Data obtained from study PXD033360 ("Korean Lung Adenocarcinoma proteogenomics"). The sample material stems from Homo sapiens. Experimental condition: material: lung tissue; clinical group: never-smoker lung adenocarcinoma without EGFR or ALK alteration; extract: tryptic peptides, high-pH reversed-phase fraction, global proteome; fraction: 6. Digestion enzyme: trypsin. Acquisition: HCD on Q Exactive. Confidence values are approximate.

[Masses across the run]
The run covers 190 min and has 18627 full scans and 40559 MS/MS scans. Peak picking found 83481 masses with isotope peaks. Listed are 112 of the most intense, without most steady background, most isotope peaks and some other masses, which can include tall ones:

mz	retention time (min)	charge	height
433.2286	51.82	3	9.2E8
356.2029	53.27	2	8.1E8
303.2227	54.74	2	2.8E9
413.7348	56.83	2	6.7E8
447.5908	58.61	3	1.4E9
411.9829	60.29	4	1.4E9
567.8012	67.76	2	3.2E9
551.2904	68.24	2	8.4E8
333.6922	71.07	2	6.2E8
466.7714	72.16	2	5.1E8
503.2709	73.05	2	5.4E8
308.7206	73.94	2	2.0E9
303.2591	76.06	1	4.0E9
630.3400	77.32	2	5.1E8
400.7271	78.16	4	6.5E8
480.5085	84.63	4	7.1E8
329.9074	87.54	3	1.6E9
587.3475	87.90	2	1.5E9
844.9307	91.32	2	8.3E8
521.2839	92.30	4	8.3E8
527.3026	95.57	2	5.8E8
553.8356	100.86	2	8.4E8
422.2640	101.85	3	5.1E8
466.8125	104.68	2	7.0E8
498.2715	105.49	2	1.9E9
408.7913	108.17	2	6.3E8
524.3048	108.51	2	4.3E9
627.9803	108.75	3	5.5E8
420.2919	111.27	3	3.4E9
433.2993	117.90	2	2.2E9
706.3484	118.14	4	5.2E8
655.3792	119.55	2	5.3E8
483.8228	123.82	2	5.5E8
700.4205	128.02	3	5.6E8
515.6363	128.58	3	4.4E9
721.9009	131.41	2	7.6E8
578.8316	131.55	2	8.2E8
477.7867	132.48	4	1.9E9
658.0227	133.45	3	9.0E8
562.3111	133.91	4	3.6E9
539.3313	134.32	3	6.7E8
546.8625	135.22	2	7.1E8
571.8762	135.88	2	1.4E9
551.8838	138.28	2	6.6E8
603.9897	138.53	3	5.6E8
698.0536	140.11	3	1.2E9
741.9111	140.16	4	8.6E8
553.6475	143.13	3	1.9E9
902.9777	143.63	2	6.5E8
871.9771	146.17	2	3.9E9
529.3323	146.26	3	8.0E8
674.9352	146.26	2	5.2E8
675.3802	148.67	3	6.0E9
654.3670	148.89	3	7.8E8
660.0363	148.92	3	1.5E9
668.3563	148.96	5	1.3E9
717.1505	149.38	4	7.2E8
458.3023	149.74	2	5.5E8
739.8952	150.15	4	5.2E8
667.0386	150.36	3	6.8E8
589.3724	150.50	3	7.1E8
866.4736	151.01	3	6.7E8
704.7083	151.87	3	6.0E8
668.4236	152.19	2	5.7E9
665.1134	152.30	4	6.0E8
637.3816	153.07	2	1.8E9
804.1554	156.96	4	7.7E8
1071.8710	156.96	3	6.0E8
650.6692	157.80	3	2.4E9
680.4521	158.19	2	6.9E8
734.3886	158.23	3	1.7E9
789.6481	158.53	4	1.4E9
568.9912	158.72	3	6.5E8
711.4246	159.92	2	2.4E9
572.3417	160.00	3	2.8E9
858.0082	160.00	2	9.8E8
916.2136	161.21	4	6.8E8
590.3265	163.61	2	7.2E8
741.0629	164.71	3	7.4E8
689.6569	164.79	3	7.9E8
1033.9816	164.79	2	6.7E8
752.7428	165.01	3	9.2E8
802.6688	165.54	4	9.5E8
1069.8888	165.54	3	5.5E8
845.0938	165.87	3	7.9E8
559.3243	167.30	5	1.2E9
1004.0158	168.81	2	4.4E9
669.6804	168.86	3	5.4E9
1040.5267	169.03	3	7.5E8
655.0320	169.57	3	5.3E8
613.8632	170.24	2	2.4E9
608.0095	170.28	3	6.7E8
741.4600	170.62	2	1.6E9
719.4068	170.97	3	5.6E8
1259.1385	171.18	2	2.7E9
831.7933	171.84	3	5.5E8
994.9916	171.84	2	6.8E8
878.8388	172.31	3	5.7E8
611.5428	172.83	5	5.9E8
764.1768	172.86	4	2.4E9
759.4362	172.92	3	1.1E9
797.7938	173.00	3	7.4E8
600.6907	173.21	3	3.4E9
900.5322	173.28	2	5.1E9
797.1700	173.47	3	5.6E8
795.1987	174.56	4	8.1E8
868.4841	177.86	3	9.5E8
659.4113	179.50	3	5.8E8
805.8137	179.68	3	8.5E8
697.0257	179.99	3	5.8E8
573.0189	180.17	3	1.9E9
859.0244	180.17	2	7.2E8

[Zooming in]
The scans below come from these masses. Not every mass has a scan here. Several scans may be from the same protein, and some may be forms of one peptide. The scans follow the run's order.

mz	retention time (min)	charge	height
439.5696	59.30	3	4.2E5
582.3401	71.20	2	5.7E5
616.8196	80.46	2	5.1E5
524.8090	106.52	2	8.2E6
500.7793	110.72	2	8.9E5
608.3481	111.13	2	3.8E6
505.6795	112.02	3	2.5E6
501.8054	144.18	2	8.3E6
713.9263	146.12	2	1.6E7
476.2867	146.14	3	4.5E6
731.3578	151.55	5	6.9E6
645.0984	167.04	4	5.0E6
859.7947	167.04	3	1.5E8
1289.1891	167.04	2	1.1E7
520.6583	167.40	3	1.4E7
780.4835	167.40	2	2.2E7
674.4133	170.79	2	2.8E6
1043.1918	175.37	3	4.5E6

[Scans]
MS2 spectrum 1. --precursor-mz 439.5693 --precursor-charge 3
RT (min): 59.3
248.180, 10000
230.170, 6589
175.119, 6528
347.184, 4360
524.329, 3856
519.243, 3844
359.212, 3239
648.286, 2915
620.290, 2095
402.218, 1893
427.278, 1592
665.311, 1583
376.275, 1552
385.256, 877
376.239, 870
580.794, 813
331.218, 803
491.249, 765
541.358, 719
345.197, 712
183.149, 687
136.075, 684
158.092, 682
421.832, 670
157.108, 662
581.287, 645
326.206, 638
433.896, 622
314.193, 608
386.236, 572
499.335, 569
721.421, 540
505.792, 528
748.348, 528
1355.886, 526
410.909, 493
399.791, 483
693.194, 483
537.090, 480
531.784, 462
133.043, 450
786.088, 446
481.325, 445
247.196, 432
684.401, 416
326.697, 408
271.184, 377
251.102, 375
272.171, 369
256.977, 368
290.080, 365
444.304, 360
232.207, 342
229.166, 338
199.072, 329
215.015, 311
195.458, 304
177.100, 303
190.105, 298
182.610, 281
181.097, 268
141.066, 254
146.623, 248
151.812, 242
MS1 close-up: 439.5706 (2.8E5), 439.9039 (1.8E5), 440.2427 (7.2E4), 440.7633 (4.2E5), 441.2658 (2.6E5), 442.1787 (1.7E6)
Assignment: [+229.1629]-EC[+57.0215]EQPIRR
Estimated confidence: 99%
Lower-ranked matches: nothing close
Source protein: Pericentrin (PCNT, O95613)
What each peak is:
m/z 133.043: Imm-C(cam)
m/z 157.108: y1-H2O
m/z 158.092: y1-NH3
m/z 175.119: y1
m/z 230.170: tag ion
m/z 271.184: y4(2+)
m/z 314.193: y2-NH3
m/z 326.697: y5-NH3(2+)
m/z 331.218: y2
m/z 359.212: b1
m/z 427.278: y3-NH3
m/z 433.896: p-NH3(3+)
m/z 444.304: y3
m/z 491.249: a2
m/z 519.243: b2
m/z 524.329: y4-NH3
m/z 541.358: y4
m/z 620.290: a3
m/z 648.286: b3

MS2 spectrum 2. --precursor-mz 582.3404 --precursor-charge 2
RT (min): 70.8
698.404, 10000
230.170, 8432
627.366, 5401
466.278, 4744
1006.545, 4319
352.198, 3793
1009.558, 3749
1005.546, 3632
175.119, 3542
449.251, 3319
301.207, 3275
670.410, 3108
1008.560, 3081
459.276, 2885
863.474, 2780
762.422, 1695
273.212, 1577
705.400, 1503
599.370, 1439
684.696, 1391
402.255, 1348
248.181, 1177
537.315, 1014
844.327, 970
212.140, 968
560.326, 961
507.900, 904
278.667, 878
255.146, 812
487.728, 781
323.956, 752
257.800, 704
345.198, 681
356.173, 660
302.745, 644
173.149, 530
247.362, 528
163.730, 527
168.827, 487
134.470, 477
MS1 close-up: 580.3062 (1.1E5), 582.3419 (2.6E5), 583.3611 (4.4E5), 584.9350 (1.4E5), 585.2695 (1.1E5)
Assignment: [+229.1629]-ATGPAAPPPR
Estimated confidence: 99%
Lower-ranked matches: nothing close
Source protein: Synemin (SYNM, O15061)
What each peak is:
m/z 175.119: y1
m/z 230.170: tag ion
m/z 255.146: y2-NH3
m/z 273.212: a1
m/z 301.207: b1
m/z 352.198: y3-NH3
m/z 402.255: b2
m/z 449.251: y4-NH3
m/z 459.276: b3
m/z 466.278: y4
m/z 537.315: y5
m/z 599.370: a5
m/z 627.366: b5
m/z 670.410: a6
m/z 698.404: b6
m/z 705.400: y7
m/z 762.422: y8
m/z 863.474: y9

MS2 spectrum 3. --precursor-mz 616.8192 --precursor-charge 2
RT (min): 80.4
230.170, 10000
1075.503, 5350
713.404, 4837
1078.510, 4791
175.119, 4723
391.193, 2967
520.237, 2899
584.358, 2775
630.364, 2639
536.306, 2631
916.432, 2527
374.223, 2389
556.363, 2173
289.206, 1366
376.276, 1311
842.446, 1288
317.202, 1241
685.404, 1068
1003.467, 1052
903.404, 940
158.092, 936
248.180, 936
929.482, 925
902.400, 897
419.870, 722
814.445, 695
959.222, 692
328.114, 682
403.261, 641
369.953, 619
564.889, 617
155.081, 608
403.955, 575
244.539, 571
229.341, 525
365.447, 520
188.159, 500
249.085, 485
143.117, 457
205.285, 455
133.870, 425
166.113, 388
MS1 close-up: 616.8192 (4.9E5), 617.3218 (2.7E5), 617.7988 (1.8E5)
Assignment: [+229.1629]-SGPLEESER
Estimated confidence: 99%
Lower-ranked matches: nothing close
Source protein: Coiled-coil domain-containing protein 9 (CCDC9, Q9Y3X0)
What each peak is:
m/z 158.092: y1-NH3
m/z 175.119: y1
m/z 230.170: tag ion
m/z 289.206: a1
m/z 317.202: b1
m/z 374.223: b2
m/z 391.193: y3
m/z 520.237: y4
m/z 556.363: a4
m/z 584.358: b4
m/z 685.404: a5
m/z 713.404: b5
m/z 814.445: a6
m/z 842.446: b6
m/z 916.432: y8
m/z 929.482: b7

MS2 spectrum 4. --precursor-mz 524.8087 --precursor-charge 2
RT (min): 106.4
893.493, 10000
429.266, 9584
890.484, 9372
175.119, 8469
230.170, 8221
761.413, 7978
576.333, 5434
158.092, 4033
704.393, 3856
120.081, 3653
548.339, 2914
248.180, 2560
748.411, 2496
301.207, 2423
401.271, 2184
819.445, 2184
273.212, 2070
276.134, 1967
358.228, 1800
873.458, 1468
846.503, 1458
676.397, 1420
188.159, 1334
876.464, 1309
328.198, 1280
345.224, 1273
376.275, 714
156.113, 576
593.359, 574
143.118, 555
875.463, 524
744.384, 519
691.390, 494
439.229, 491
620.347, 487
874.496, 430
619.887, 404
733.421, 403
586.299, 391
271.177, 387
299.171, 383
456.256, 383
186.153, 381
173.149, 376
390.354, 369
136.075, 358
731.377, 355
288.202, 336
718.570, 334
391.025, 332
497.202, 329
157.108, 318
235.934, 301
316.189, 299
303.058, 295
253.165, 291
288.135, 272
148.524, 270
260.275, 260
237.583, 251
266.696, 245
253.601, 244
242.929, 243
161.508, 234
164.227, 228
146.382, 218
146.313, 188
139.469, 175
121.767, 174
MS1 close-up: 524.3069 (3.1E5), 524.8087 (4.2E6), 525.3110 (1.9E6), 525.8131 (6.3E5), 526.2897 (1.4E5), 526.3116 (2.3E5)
Assignment: [+229.1629]-AGAFQGLR
Estimated confidence: 99%
Lower-ranked matches: nothing close
Source protein: Leucine-rich alpha-2-glycoprotein (LRG1, P02750)
What each peak is:
m/z 120.081: Imm-F
m/z 157.108: y1-H2O
m/z 158.092: y1-NH3
m/z 175.119: y1
m/z 230.170: tag ion
m/z 271.177: y2-NH3
m/z 273.212: a1
m/z 276.134: internal FQ
m/z 288.202: y2
m/z 299.171: internal QGL
m/z 301.207: b1
m/z 328.198: y3-NH3
m/z 345.224: y3
m/z 358.228: b2
m/z 401.271: a3
m/z 429.266: b3
m/z 456.256: y4-NH3
m/z 548.339: a4
m/z 576.333: b4
m/z 620.347: y5
m/z 676.397: a5
m/z 691.390: y6
m/z 704.393: b5
m/z 731.377: y7-NH3
m/z 733.421: a6
m/z 744.384: b6-NH3
m/z 748.411: y7
m/z 761.413: b6
m/z 846.503: a7
m/z 874.496: b7

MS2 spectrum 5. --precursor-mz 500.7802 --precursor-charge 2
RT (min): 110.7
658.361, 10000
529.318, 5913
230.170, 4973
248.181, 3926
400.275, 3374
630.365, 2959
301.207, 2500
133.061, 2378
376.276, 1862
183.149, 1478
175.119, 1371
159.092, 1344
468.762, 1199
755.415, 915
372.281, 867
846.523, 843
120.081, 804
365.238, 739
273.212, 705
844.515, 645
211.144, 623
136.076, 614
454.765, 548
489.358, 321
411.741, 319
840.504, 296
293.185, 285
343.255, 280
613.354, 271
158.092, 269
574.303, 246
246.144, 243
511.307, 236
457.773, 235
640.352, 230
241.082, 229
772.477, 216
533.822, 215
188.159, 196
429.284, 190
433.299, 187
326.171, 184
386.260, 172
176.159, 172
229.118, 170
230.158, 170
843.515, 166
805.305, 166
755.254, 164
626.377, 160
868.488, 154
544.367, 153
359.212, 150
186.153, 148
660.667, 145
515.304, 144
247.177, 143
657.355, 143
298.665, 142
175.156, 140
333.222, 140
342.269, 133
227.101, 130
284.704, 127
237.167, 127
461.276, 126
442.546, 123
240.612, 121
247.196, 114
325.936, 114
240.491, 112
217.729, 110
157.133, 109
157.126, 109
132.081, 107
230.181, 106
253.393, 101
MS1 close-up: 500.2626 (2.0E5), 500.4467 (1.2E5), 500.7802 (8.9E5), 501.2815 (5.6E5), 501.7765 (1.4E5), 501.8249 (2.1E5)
Assignment: [+229.1629]-AVEEPLN
Estimated confidence: 98%
Lower-ranked matches: nothing close
Source protein: Leukocyte surface antigen CD47 (CD47, Q08722)
What each peak is:
m/z 133.061: y1
m/z 183.149: internal PL-CO
m/z 211.144: internal PL
m/z 227.101: internal EP
m/z 229.118: y2-NH3
m/z 230.170: tag ion
m/z 246.144: y2
m/z 273.212: a1
m/z 301.207: b1
m/z 326.171: y3-NH3
m/z 372.281: a2
m/z 400.275: b2
m/z 511.307: b3-H2O
m/z 529.318: b3
m/z 630.365: a4
m/z 640.352: b4-H2O
m/z 658.361: b4
m/z 755.415: b5

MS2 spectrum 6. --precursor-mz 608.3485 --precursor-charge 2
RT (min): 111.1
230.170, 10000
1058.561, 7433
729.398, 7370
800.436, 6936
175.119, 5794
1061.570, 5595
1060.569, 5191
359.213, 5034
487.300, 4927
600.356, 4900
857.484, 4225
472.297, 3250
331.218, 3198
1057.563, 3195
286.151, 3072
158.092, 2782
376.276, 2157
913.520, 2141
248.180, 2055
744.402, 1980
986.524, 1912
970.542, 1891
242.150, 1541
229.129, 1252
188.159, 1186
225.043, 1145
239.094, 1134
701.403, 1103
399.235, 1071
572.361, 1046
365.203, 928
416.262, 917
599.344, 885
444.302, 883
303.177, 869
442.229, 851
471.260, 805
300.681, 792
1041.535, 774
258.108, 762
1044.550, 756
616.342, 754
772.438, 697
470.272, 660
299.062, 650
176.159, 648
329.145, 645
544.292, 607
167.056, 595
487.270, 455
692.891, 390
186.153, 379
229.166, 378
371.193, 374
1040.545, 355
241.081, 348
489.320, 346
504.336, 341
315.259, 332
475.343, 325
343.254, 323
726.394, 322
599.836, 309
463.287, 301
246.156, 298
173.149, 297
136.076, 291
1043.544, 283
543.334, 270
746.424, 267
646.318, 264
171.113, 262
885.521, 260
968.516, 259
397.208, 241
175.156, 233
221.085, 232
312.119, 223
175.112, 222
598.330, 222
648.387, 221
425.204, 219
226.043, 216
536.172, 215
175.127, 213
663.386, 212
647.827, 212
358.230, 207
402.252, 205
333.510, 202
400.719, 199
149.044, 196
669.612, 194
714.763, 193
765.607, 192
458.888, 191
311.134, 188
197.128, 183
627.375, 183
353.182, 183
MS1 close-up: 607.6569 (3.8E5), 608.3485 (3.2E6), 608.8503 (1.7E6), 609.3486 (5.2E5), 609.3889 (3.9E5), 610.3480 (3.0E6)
Assignment: [+229.1629]-ELQEALGAR
Estimated confidence: 99%
Lower-ranked matches: nothing close
Source protein: Synemin (SYNM, O15061)
What each peak is:
m/z 158.092: y1-NH3
m/z 171.113: internal LG
m/z 175.119: y1
m/z 229.129: y2-NH3
m/z 230.170: tag ion
m/z 242.150: internal LQ
m/z 246.156: y2
m/z 258.108: internal QE
m/z 286.151: y3-NH3
m/z 303.177: y3
m/z 311.134: internal QEA-H2O
m/z 329.145: internal QEA
m/z 331.218: a1
m/z 353.182: internal LQE-H2O
m/z 359.213: b1
m/z 371.193: internal LQE
m/z 399.235: y4-NH3
m/z 416.262: y4
m/z 442.229: internal LQEA
m/z 444.302: a2
m/z 470.272: y5-NH3
m/z 472.297: b2
m/z 487.300: y5
m/z 572.361: a3
m/z 598.330: y6-H2O
m/z 599.344: p-H2O(2+)
m/z 599.836: p-NH3(2+)
m/z 600.356: b3
m/z 616.342: y6
m/z 701.403: a4
m/z 726.394: y7-H2O
m/z 729.398: b4
m/z 744.402: y7
m/z 772.438: a5
m/z 800.436: b5
m/z 857.484: y8
m/z 885.521: a6
m/z 913.520: b6
m/z 970.542: b7

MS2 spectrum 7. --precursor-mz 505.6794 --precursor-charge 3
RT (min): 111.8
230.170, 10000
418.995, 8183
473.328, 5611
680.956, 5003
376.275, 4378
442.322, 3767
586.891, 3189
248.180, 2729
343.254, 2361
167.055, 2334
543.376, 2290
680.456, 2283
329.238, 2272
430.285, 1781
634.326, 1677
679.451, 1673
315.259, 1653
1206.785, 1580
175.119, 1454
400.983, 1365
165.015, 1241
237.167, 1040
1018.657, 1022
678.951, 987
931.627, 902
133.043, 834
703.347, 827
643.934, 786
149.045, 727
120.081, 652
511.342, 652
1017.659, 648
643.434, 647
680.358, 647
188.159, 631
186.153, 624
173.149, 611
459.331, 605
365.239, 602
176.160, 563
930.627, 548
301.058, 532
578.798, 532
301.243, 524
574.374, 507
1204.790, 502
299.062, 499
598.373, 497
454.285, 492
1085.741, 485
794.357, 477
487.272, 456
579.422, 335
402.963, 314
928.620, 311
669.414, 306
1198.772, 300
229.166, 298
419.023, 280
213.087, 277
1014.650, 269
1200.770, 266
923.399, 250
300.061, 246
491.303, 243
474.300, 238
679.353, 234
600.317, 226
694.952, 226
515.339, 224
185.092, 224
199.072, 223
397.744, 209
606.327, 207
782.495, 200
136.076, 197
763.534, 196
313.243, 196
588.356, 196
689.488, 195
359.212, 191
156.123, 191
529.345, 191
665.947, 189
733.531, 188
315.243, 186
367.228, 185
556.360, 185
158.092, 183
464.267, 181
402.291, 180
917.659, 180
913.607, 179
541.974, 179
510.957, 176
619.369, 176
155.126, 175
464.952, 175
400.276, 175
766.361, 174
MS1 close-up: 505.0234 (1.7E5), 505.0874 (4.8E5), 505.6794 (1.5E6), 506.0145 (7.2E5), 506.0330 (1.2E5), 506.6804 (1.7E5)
Assignment: [+229.1629]-ISPAALK[+229.1629]K[+229.1629]
Estimated confidence: 99%
Lower-ranked matches: nothing close
Source protein: Pyrroline-5-carboxylate reductase 2 (PYCR2, Q96C36)
What each peak is:
m/z 230.170: tag ion
m/z 315.259: a1
m/z 343.254: b1
m/z 376.275: y1
m/z 402.291: a2
m/z 430.285: b2
m/z 459.331: y4(2+)
m/z 543.376: y6(2+)
m/z 586.891: y7(2+)
m/z 598.373: b4
m/z 669.414: b5
m/z 733.531: y2
m/z 782.495: b6
m/z 917.659: y4
m/z 1085.741: y6

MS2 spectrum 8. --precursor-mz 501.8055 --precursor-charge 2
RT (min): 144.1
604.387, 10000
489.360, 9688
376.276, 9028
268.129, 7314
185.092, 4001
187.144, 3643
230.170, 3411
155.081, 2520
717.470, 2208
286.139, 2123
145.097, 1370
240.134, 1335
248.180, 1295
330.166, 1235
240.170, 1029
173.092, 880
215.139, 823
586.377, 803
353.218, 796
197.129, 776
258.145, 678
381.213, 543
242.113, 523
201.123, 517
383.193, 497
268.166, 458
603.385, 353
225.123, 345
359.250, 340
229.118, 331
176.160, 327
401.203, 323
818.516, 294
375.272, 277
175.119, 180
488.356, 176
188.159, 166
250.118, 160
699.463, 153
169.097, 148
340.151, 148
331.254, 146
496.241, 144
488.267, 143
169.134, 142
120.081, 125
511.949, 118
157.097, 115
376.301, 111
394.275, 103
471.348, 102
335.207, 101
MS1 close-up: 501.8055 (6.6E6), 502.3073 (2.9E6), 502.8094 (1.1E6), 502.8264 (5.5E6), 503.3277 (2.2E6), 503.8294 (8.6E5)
Assignment: [+42.0106]-AATLDLK[+229.1629]
Estimated confidence: 99%
Lower-ranked matches: nothing close
Source protein: Coiled-coil domain-containing protein 9 (CCDC9, Q9Y3X0) (or a close relative)
What each peak is:
m/z 145.097: internal AT-CO
m/z 155.081: internal AT-H2O
m/z 157.097: a2
m/z 173.092: internal AT
m/z 185.092: b2
m/z 187.144: internal TL-CO
m/z 197.129: internal TL-H2O
m/z 201.123: internal LD-CO
m/z 215.139: internal TL
m/z 229.118: internal LD
m/z 230.170: tag ion
m/z 258.145: a3
m/z 268.129: b3-H2O
m/z 286.139: b3
m/z 330.166: internal TLD
m/z 359.250: y1-NH3
m/z 376.276: y1
m/z 381.213: b4-H2O
m/z 401.203: internal ATLD
m/z 471.348: y2-H2O
m/z 489.360: y2
m/z 496.241: b5-H2O
m/z 586.377: y3-H2O
m/z 604.387: y3
m/z 699.463: y4-H2O
m/z 717.470: y4
m/z 818.516: y5

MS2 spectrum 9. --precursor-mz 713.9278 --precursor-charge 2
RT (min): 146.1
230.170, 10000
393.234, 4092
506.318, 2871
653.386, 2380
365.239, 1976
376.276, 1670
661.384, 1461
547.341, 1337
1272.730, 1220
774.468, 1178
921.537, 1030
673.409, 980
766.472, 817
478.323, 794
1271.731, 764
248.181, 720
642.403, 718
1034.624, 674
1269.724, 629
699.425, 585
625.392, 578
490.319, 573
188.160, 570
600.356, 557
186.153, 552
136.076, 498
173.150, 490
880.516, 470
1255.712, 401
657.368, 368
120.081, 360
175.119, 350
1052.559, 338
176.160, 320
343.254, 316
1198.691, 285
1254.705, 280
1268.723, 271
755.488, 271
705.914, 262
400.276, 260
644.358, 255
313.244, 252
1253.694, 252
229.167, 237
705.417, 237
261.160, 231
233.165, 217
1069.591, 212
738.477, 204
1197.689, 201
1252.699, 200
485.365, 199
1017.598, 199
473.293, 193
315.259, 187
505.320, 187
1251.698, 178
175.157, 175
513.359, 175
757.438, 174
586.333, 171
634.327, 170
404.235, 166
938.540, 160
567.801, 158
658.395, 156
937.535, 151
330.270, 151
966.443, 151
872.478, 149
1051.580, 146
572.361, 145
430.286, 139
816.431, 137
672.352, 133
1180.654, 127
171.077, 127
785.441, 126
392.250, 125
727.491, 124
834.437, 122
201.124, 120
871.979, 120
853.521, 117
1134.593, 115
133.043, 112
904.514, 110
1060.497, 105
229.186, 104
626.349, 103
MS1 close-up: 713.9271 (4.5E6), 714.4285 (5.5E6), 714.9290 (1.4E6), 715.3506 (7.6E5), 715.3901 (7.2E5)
Assignment: [+229.1629]-YLFLNGNK[+229.1629]
Estimated confidence: 99%
Lower-ranked matches: nothing close
Source protein: Leucine-rich alpha-2-glycoprotein (LRG1, P02750)
What each peak is:
m/z 120.081: Imm-F
m/z 136.076: Imm-Y
m/z 230.170: tag ion
m/z 233.165: internal LF-CO
m/z 261.160: internal LF
m/z 365.239: a1
m/z 376.276: y1
m/z 393.234: b1
m/z 473.293: y2-NH3
m/z 478.323: a2
m/z 490.319: y2
m/z 506.318: b2
m/z 547.341: y3
m/z 625.392: a3
m/z 644.358: y4-NH3
m/z 653.386: b3
m/z 661.384: y4
m/z 705.417: p-NH3(2+)
m/z 705.914: p-NH3(2+) isotope
m/z 738.477: a4
m/z 757.438: y5-NH3
m/z 766.472: b4
m/z 774.468: y5
m/z 880.516: b5
m/z 904.514: y6-NH3
m/z 921.537: y6
m/z 937.535: b6
m/z 938.540: b6 isotope
m/z 1017.598: y7-NH3
m/z 1034.624: y7
m/z 1051.580: b7

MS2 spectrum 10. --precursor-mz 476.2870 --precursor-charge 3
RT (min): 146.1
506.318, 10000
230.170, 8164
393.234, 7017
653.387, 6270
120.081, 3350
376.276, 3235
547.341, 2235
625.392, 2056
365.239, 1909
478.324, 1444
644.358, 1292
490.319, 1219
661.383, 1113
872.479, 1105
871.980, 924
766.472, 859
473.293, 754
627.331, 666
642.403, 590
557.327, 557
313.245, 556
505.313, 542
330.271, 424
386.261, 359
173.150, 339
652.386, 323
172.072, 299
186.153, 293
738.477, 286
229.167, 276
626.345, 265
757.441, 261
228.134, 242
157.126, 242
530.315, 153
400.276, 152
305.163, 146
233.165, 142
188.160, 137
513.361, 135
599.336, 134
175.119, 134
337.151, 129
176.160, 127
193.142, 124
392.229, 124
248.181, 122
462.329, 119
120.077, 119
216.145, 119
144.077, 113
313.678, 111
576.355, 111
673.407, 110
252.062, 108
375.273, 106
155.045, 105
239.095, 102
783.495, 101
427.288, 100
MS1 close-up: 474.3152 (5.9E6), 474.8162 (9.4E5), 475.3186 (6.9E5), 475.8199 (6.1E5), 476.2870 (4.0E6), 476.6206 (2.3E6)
Same neutral mass as scan 9, at another charge and at about the same time. The peaks in common include that scan's b1, b2, b3, b4, y1, y2, y3 and y4.
Assignment: [+229.1629]-YLFLNGNK[+229.1629]
Estimated confidence: 99%
Lower-ranked matches: nothing close
Source protein: Leucine-rich alpha-2-glycoprotein (LRG1, P02750)
What each peak is:
m/z 120.081: Imm-F
m/z 144.077: internal NG-CO
m/z 172.072: internal NG
m/z 228.134: internal LN
m/z 230.170: tag ion
m/z 365.239: a1
m/z 376.276: y1
m/z 393.234: b1
m/z 473.293: y2-NH3
m/z 478.324: a2
m/z 490.319: y2
m/z 506.318: b2
m/z 530.315: y3-NH3
m/z 547.341: y3
m/z 625.392: a3
m/z 644.358: y4-NH3
m/z 653.387: b3
m/z 661.383: y4
m/z 738.477: a4
m/z 757.441: y5-NH3
m/z 766.472: b4

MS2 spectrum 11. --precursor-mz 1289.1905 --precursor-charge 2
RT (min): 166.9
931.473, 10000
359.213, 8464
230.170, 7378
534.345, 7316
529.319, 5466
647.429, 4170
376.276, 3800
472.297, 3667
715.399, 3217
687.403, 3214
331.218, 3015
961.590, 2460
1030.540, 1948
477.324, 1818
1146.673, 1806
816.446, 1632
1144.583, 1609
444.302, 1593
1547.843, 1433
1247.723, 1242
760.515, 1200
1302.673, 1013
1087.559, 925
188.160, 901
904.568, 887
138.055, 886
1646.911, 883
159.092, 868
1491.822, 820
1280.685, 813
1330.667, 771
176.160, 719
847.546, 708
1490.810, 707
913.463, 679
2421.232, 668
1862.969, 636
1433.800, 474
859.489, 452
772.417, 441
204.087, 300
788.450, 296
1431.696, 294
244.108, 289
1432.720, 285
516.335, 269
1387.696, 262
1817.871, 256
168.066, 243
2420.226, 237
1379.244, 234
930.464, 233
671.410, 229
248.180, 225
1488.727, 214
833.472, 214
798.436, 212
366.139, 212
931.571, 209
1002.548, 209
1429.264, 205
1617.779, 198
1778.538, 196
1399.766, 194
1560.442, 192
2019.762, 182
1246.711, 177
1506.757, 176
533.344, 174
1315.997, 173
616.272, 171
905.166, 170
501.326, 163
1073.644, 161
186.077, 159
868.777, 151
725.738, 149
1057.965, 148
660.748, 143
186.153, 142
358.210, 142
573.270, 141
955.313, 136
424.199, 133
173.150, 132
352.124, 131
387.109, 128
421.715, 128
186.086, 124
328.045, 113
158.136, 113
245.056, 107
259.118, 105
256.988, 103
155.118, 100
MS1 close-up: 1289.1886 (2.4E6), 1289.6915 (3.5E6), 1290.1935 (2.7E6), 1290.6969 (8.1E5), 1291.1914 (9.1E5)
Assignment: [+229.1629]-EIGWTDVGGWTGQGGSILGTK[+229.1629]
Estimated confidence: 99%
Lower-ranked matches: nothing close
Source protein: ATP-dependent 6-phosphofructokinase, platelet type (PFKP, Q01813)
What each peak is:
m/z 159.092: Imm-W
m/z 186.086: internal GQ
m/z 230.170: tag ion
m/z 244.108: internal GW
m/z 331.218: a1
m/z 359.213: b1
m/z 376.276: y1
m/z 444.302: a2
m/z 472.297: b2
m/z 477.324: y2
m/z 501.326: a3
m/z 516.335: y3-H2O
m/z 529.319: b3
m/z 534.345: y3
m/z 647.429: y4
m/z 687.403: a4
m/z 715.399: b4
m/z 760.515: y5
m/z 788.450: a5
m/z 798.436: b5-H2O
m/z 816.446: b5
m/z 847.546: y6
m/z 904.568: y7
m/z 913.463: b6-H2O
m/z 931.473: b6
m/z 961.590: y8
m/z 1002.548: a7
m/z 1030.540: b7
m/z 1087.559: b8
m/z 1144.583: b9
m/z 1146.673: y10
m/z 1247.723: y11
m/z 1280.685: p-NH3(2+)
m/z 1302.673: a10
m/z 1330.667: b10
m/z 1433.800: y12
m/z 1488.727: b12
m/z 1490.810: y13
m/z 1491.822: y13 isotope
m/z 1547.843: y14
m/z 1646.911: y15
m/z 1817.871: b16
m/z 1862.969: y17

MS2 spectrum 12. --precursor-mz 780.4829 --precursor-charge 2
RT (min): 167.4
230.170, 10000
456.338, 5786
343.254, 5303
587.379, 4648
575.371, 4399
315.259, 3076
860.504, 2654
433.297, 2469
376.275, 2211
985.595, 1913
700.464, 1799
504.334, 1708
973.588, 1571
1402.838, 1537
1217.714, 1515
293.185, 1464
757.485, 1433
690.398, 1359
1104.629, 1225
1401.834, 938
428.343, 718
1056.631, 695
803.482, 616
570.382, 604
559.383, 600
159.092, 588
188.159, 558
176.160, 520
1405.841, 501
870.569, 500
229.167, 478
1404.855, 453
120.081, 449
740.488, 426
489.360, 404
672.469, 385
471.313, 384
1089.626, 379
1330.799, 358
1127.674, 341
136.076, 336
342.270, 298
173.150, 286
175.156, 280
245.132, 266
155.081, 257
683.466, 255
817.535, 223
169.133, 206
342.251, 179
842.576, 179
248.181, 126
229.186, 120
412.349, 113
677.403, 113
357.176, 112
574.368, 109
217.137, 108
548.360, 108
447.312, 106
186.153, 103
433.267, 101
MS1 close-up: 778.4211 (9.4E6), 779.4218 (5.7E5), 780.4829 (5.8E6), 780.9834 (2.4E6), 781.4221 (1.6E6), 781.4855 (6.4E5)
Assignment: [+229.1629]-ILMLGLDAAGK[+229.1629]
Estimated confidence: 99%
Lower-ranked matches: nothing close
Source protein: ADP-ribosylation factor 6 (ARF6, P62330)
What each peak is:
m/z 217.137: internal LM-CO
m/z 230.170: tag ion
m/z 245.132: internal LM
m/z 315.259: a1
m/z 343.254: b1
m/z 357.176: internal GLDA
m/z 376.275: y1
m/z 428.343: a2
m/z 433.297: y2
m/z 456.338: b2
m/z 504.334: y3
m/z 559.383: a3
m/z 575.371: y4
m/z 587.379: b3
m/z 672.469: a4
m/z 690.398: y5
m/z 700.464: b4
m/z 757.485: b5
m/z 803.482: y6
m/z 842.576: a6
m/z 860.504: y7
m/z 870.569: b6
m/z 973.588: y8
m/z 985.595: b7
m/z 1056.631: b8
m/z 1104.629: y9
m/z 1127.674: b9
m/z 1217.714: y10

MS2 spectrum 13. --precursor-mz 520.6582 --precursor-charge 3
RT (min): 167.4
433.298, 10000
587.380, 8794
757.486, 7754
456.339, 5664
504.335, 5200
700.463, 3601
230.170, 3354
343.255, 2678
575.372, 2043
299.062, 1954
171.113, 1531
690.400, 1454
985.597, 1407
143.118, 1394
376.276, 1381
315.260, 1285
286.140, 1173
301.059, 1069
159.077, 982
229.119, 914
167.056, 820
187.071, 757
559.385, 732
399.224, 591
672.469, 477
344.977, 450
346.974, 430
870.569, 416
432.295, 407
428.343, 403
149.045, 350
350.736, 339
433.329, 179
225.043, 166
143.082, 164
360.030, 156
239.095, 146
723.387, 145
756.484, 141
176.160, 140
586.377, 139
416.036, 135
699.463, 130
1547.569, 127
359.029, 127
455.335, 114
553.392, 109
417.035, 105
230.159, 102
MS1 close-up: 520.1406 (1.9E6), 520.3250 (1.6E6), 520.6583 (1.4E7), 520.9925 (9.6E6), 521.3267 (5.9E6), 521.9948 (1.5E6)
Same neutral mass as scan 12, in a different charge state and at about the same time. The peaks in common include scan 12's b5, b6, b7, y1, y2, y3, y4 and y5.
Assignment: [+229.1629]-ILMLGLDAAGK[+229.1629]
Estimated confidence: 99%
Lower-ranked matches: nothing close
Source protein: ADP-ribosylation factor 6 (ARF6, P62330)
What each peak is:
m/z 143.082: internal AA
m/z 143.118: internal LG-CO
m/z 159.077: internal DA-CO
m/z 171.113: internal LG
m/z 187.071: internal DA
m/z 229.119: internal LD
m/z 230.170: tag ion
m/z 286.140: internal GLD
m/z 315.260: a1
m/z 343.255: b1
m/z 376.276: y1
m/z 399.224: internal LGLD
m/z 428.343: a2
m/z 433.298: y2
m/z 456.339: b2
m/z 504.335: y3
m/z 559.385: a3
m/z 575.372: y4
m/z 587.380: b3
m/z 672.469: a4
m/z 690.400: y5
m/z 700.463: b4
m/z 757.486: b5
m/z 870.569: b6
m/z 985.597: b7

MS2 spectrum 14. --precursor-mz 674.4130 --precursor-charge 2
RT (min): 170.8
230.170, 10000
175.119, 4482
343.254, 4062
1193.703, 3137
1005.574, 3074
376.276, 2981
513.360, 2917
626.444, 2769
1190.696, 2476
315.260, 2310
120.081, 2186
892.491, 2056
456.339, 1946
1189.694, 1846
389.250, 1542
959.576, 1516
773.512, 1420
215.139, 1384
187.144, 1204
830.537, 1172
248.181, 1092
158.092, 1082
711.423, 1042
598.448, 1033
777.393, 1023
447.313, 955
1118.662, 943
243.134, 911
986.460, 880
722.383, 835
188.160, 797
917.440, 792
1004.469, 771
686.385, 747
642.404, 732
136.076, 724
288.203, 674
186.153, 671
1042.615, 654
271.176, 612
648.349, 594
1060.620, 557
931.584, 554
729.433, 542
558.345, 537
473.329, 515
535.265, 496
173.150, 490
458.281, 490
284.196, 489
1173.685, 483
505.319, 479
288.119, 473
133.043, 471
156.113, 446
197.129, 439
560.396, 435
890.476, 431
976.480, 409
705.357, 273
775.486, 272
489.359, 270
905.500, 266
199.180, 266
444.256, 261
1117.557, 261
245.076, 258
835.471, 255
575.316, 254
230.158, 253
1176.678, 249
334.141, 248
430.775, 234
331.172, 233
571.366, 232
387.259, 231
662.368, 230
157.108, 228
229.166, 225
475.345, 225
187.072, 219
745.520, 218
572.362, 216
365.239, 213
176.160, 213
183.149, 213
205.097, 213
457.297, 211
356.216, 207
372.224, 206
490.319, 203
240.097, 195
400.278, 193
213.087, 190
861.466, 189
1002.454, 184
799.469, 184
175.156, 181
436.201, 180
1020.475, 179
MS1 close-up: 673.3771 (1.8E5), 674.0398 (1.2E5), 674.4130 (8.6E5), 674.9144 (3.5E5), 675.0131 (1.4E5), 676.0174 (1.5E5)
Assignment: [+229.1629]-LLGLFGETLR
Estimated confidence: 99%
Lower-ranked matches: nothing close
Source protein: Pericentrin (PCNT, O95613)
What each peak is:
m/z 120.081: Imm-F
m/z 157.108: y1-H2O
m/z 158.092: y1-NH3
m/z 175.119: y1
m/z 187.072: internal GE
m/z 187.144: internal TL-CO
m/z 197.129: internal TL-H2O
m/z 205.097: internal FG
m/z 215.139: internal TL
m/z 230.170: tag ion
m/z 271.176: y2-NH3
m/z 284.196: internal LGL
m/z 288.119: internal GET
m/z 288.203: y2
m/z 315.260: a1
m/z 334.141: internal FGE
m/z 343.254: b1
m/z 372.224: y3-NH3
m/z 389.250: y3
m/z 456.339: b2
m/z 513.360: b3
m/z 575.316: y5
m/z 598.448: a4
m/z 626.444: b4
m/z 705.357: y6-NH3
m/z 722.383: y6
m/z 745.520: a5
m/z 773.512: b5
m/z 830.537: b6
m/z 835.471: y7
m/z 892.491: y8
m/z 931.584: a7
m/z 959.576: b7
m/z 1005.574: y9
m/z 1042.615: b8-H2O
m/z 1060.620: b8

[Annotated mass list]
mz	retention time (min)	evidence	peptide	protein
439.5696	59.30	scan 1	[+229.1629]-EC[+57.0215]EQPIRR	PCNT
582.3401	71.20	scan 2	[+229.1629]-ATGPAAPPPR	SYNM
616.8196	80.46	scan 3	[+229.1629]-SGPLEESER	CCDC9
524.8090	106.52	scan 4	[+229.1629]-AGAFQGLR	LRG1
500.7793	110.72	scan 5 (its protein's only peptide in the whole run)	[+229.1629]-AVEEPLN	CD47 (rests on one peptide)
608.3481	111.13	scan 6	[+229.1629]-ELQEALGAR	SYNM
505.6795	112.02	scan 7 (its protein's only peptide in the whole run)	[+229.1629]-ISPAALK[+229.1629]K[+229.1629]	PYCR2 (rests on one peptide)
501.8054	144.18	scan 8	[+42.0106]-AATLDLK[+229.1629]	CCDC9 (or a close relative)
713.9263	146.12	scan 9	[+229.1629]-YLFLNGNK[+229.1629]	LRG1
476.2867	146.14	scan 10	[+229.1629]-YLFLNGNK[+229.1629]	LRG1
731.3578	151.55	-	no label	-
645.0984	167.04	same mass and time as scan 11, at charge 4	[+229.1629]-EIGWTDVGGWTGQGGSILGTK[+229.1629]	PFKP
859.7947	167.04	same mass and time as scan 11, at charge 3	[+229.1629]-EIGWTDVGGWTGQGGSILGTK[+229.1629]	PFKP
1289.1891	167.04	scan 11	[+229.1629]-EIGWTDVGGWTGQGGSILGTK[+229.1629]	PFKP
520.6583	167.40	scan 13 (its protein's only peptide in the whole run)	[+229.1629]-ILMLGLDAAGK[+229.1629]	ARF6 (rests on one peptide)
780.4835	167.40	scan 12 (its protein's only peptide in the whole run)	[+229.1629]-ILMLGLDAAGK[+229.1629]	ARF6 (rests on one peptide)
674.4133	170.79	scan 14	[+229.1629]-LLGLFGETLR	PCNT
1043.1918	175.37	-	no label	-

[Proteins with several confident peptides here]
- Scans 1 and 14: 2 peptides of Pericentrin (PCNT, O95613). These scans cover residues 1165-1174 and 1251-1258 of its 3336 residues.
- Scans 2 and 6: 2 peptides of Synemin (SYNM, O15061). These scans cover residues 119-127 and 170-179 of its 1565 residues.
- Scans 3 and 8: 2 peptides of Coiled-coil domain-containing protein 9 (CCDC9, Q9Y3X0). These scans cover residues 2-8 and 202-210 of its 531 residues. 1 of the peptides could also come from a close relative.
- Scans 4, 9 and 10: 2 peptides of Leucine-rich alpha-2-glycoprotein (LRG1, P02750). These scans cover residues 240-247 and 253-260 of its 347 residues.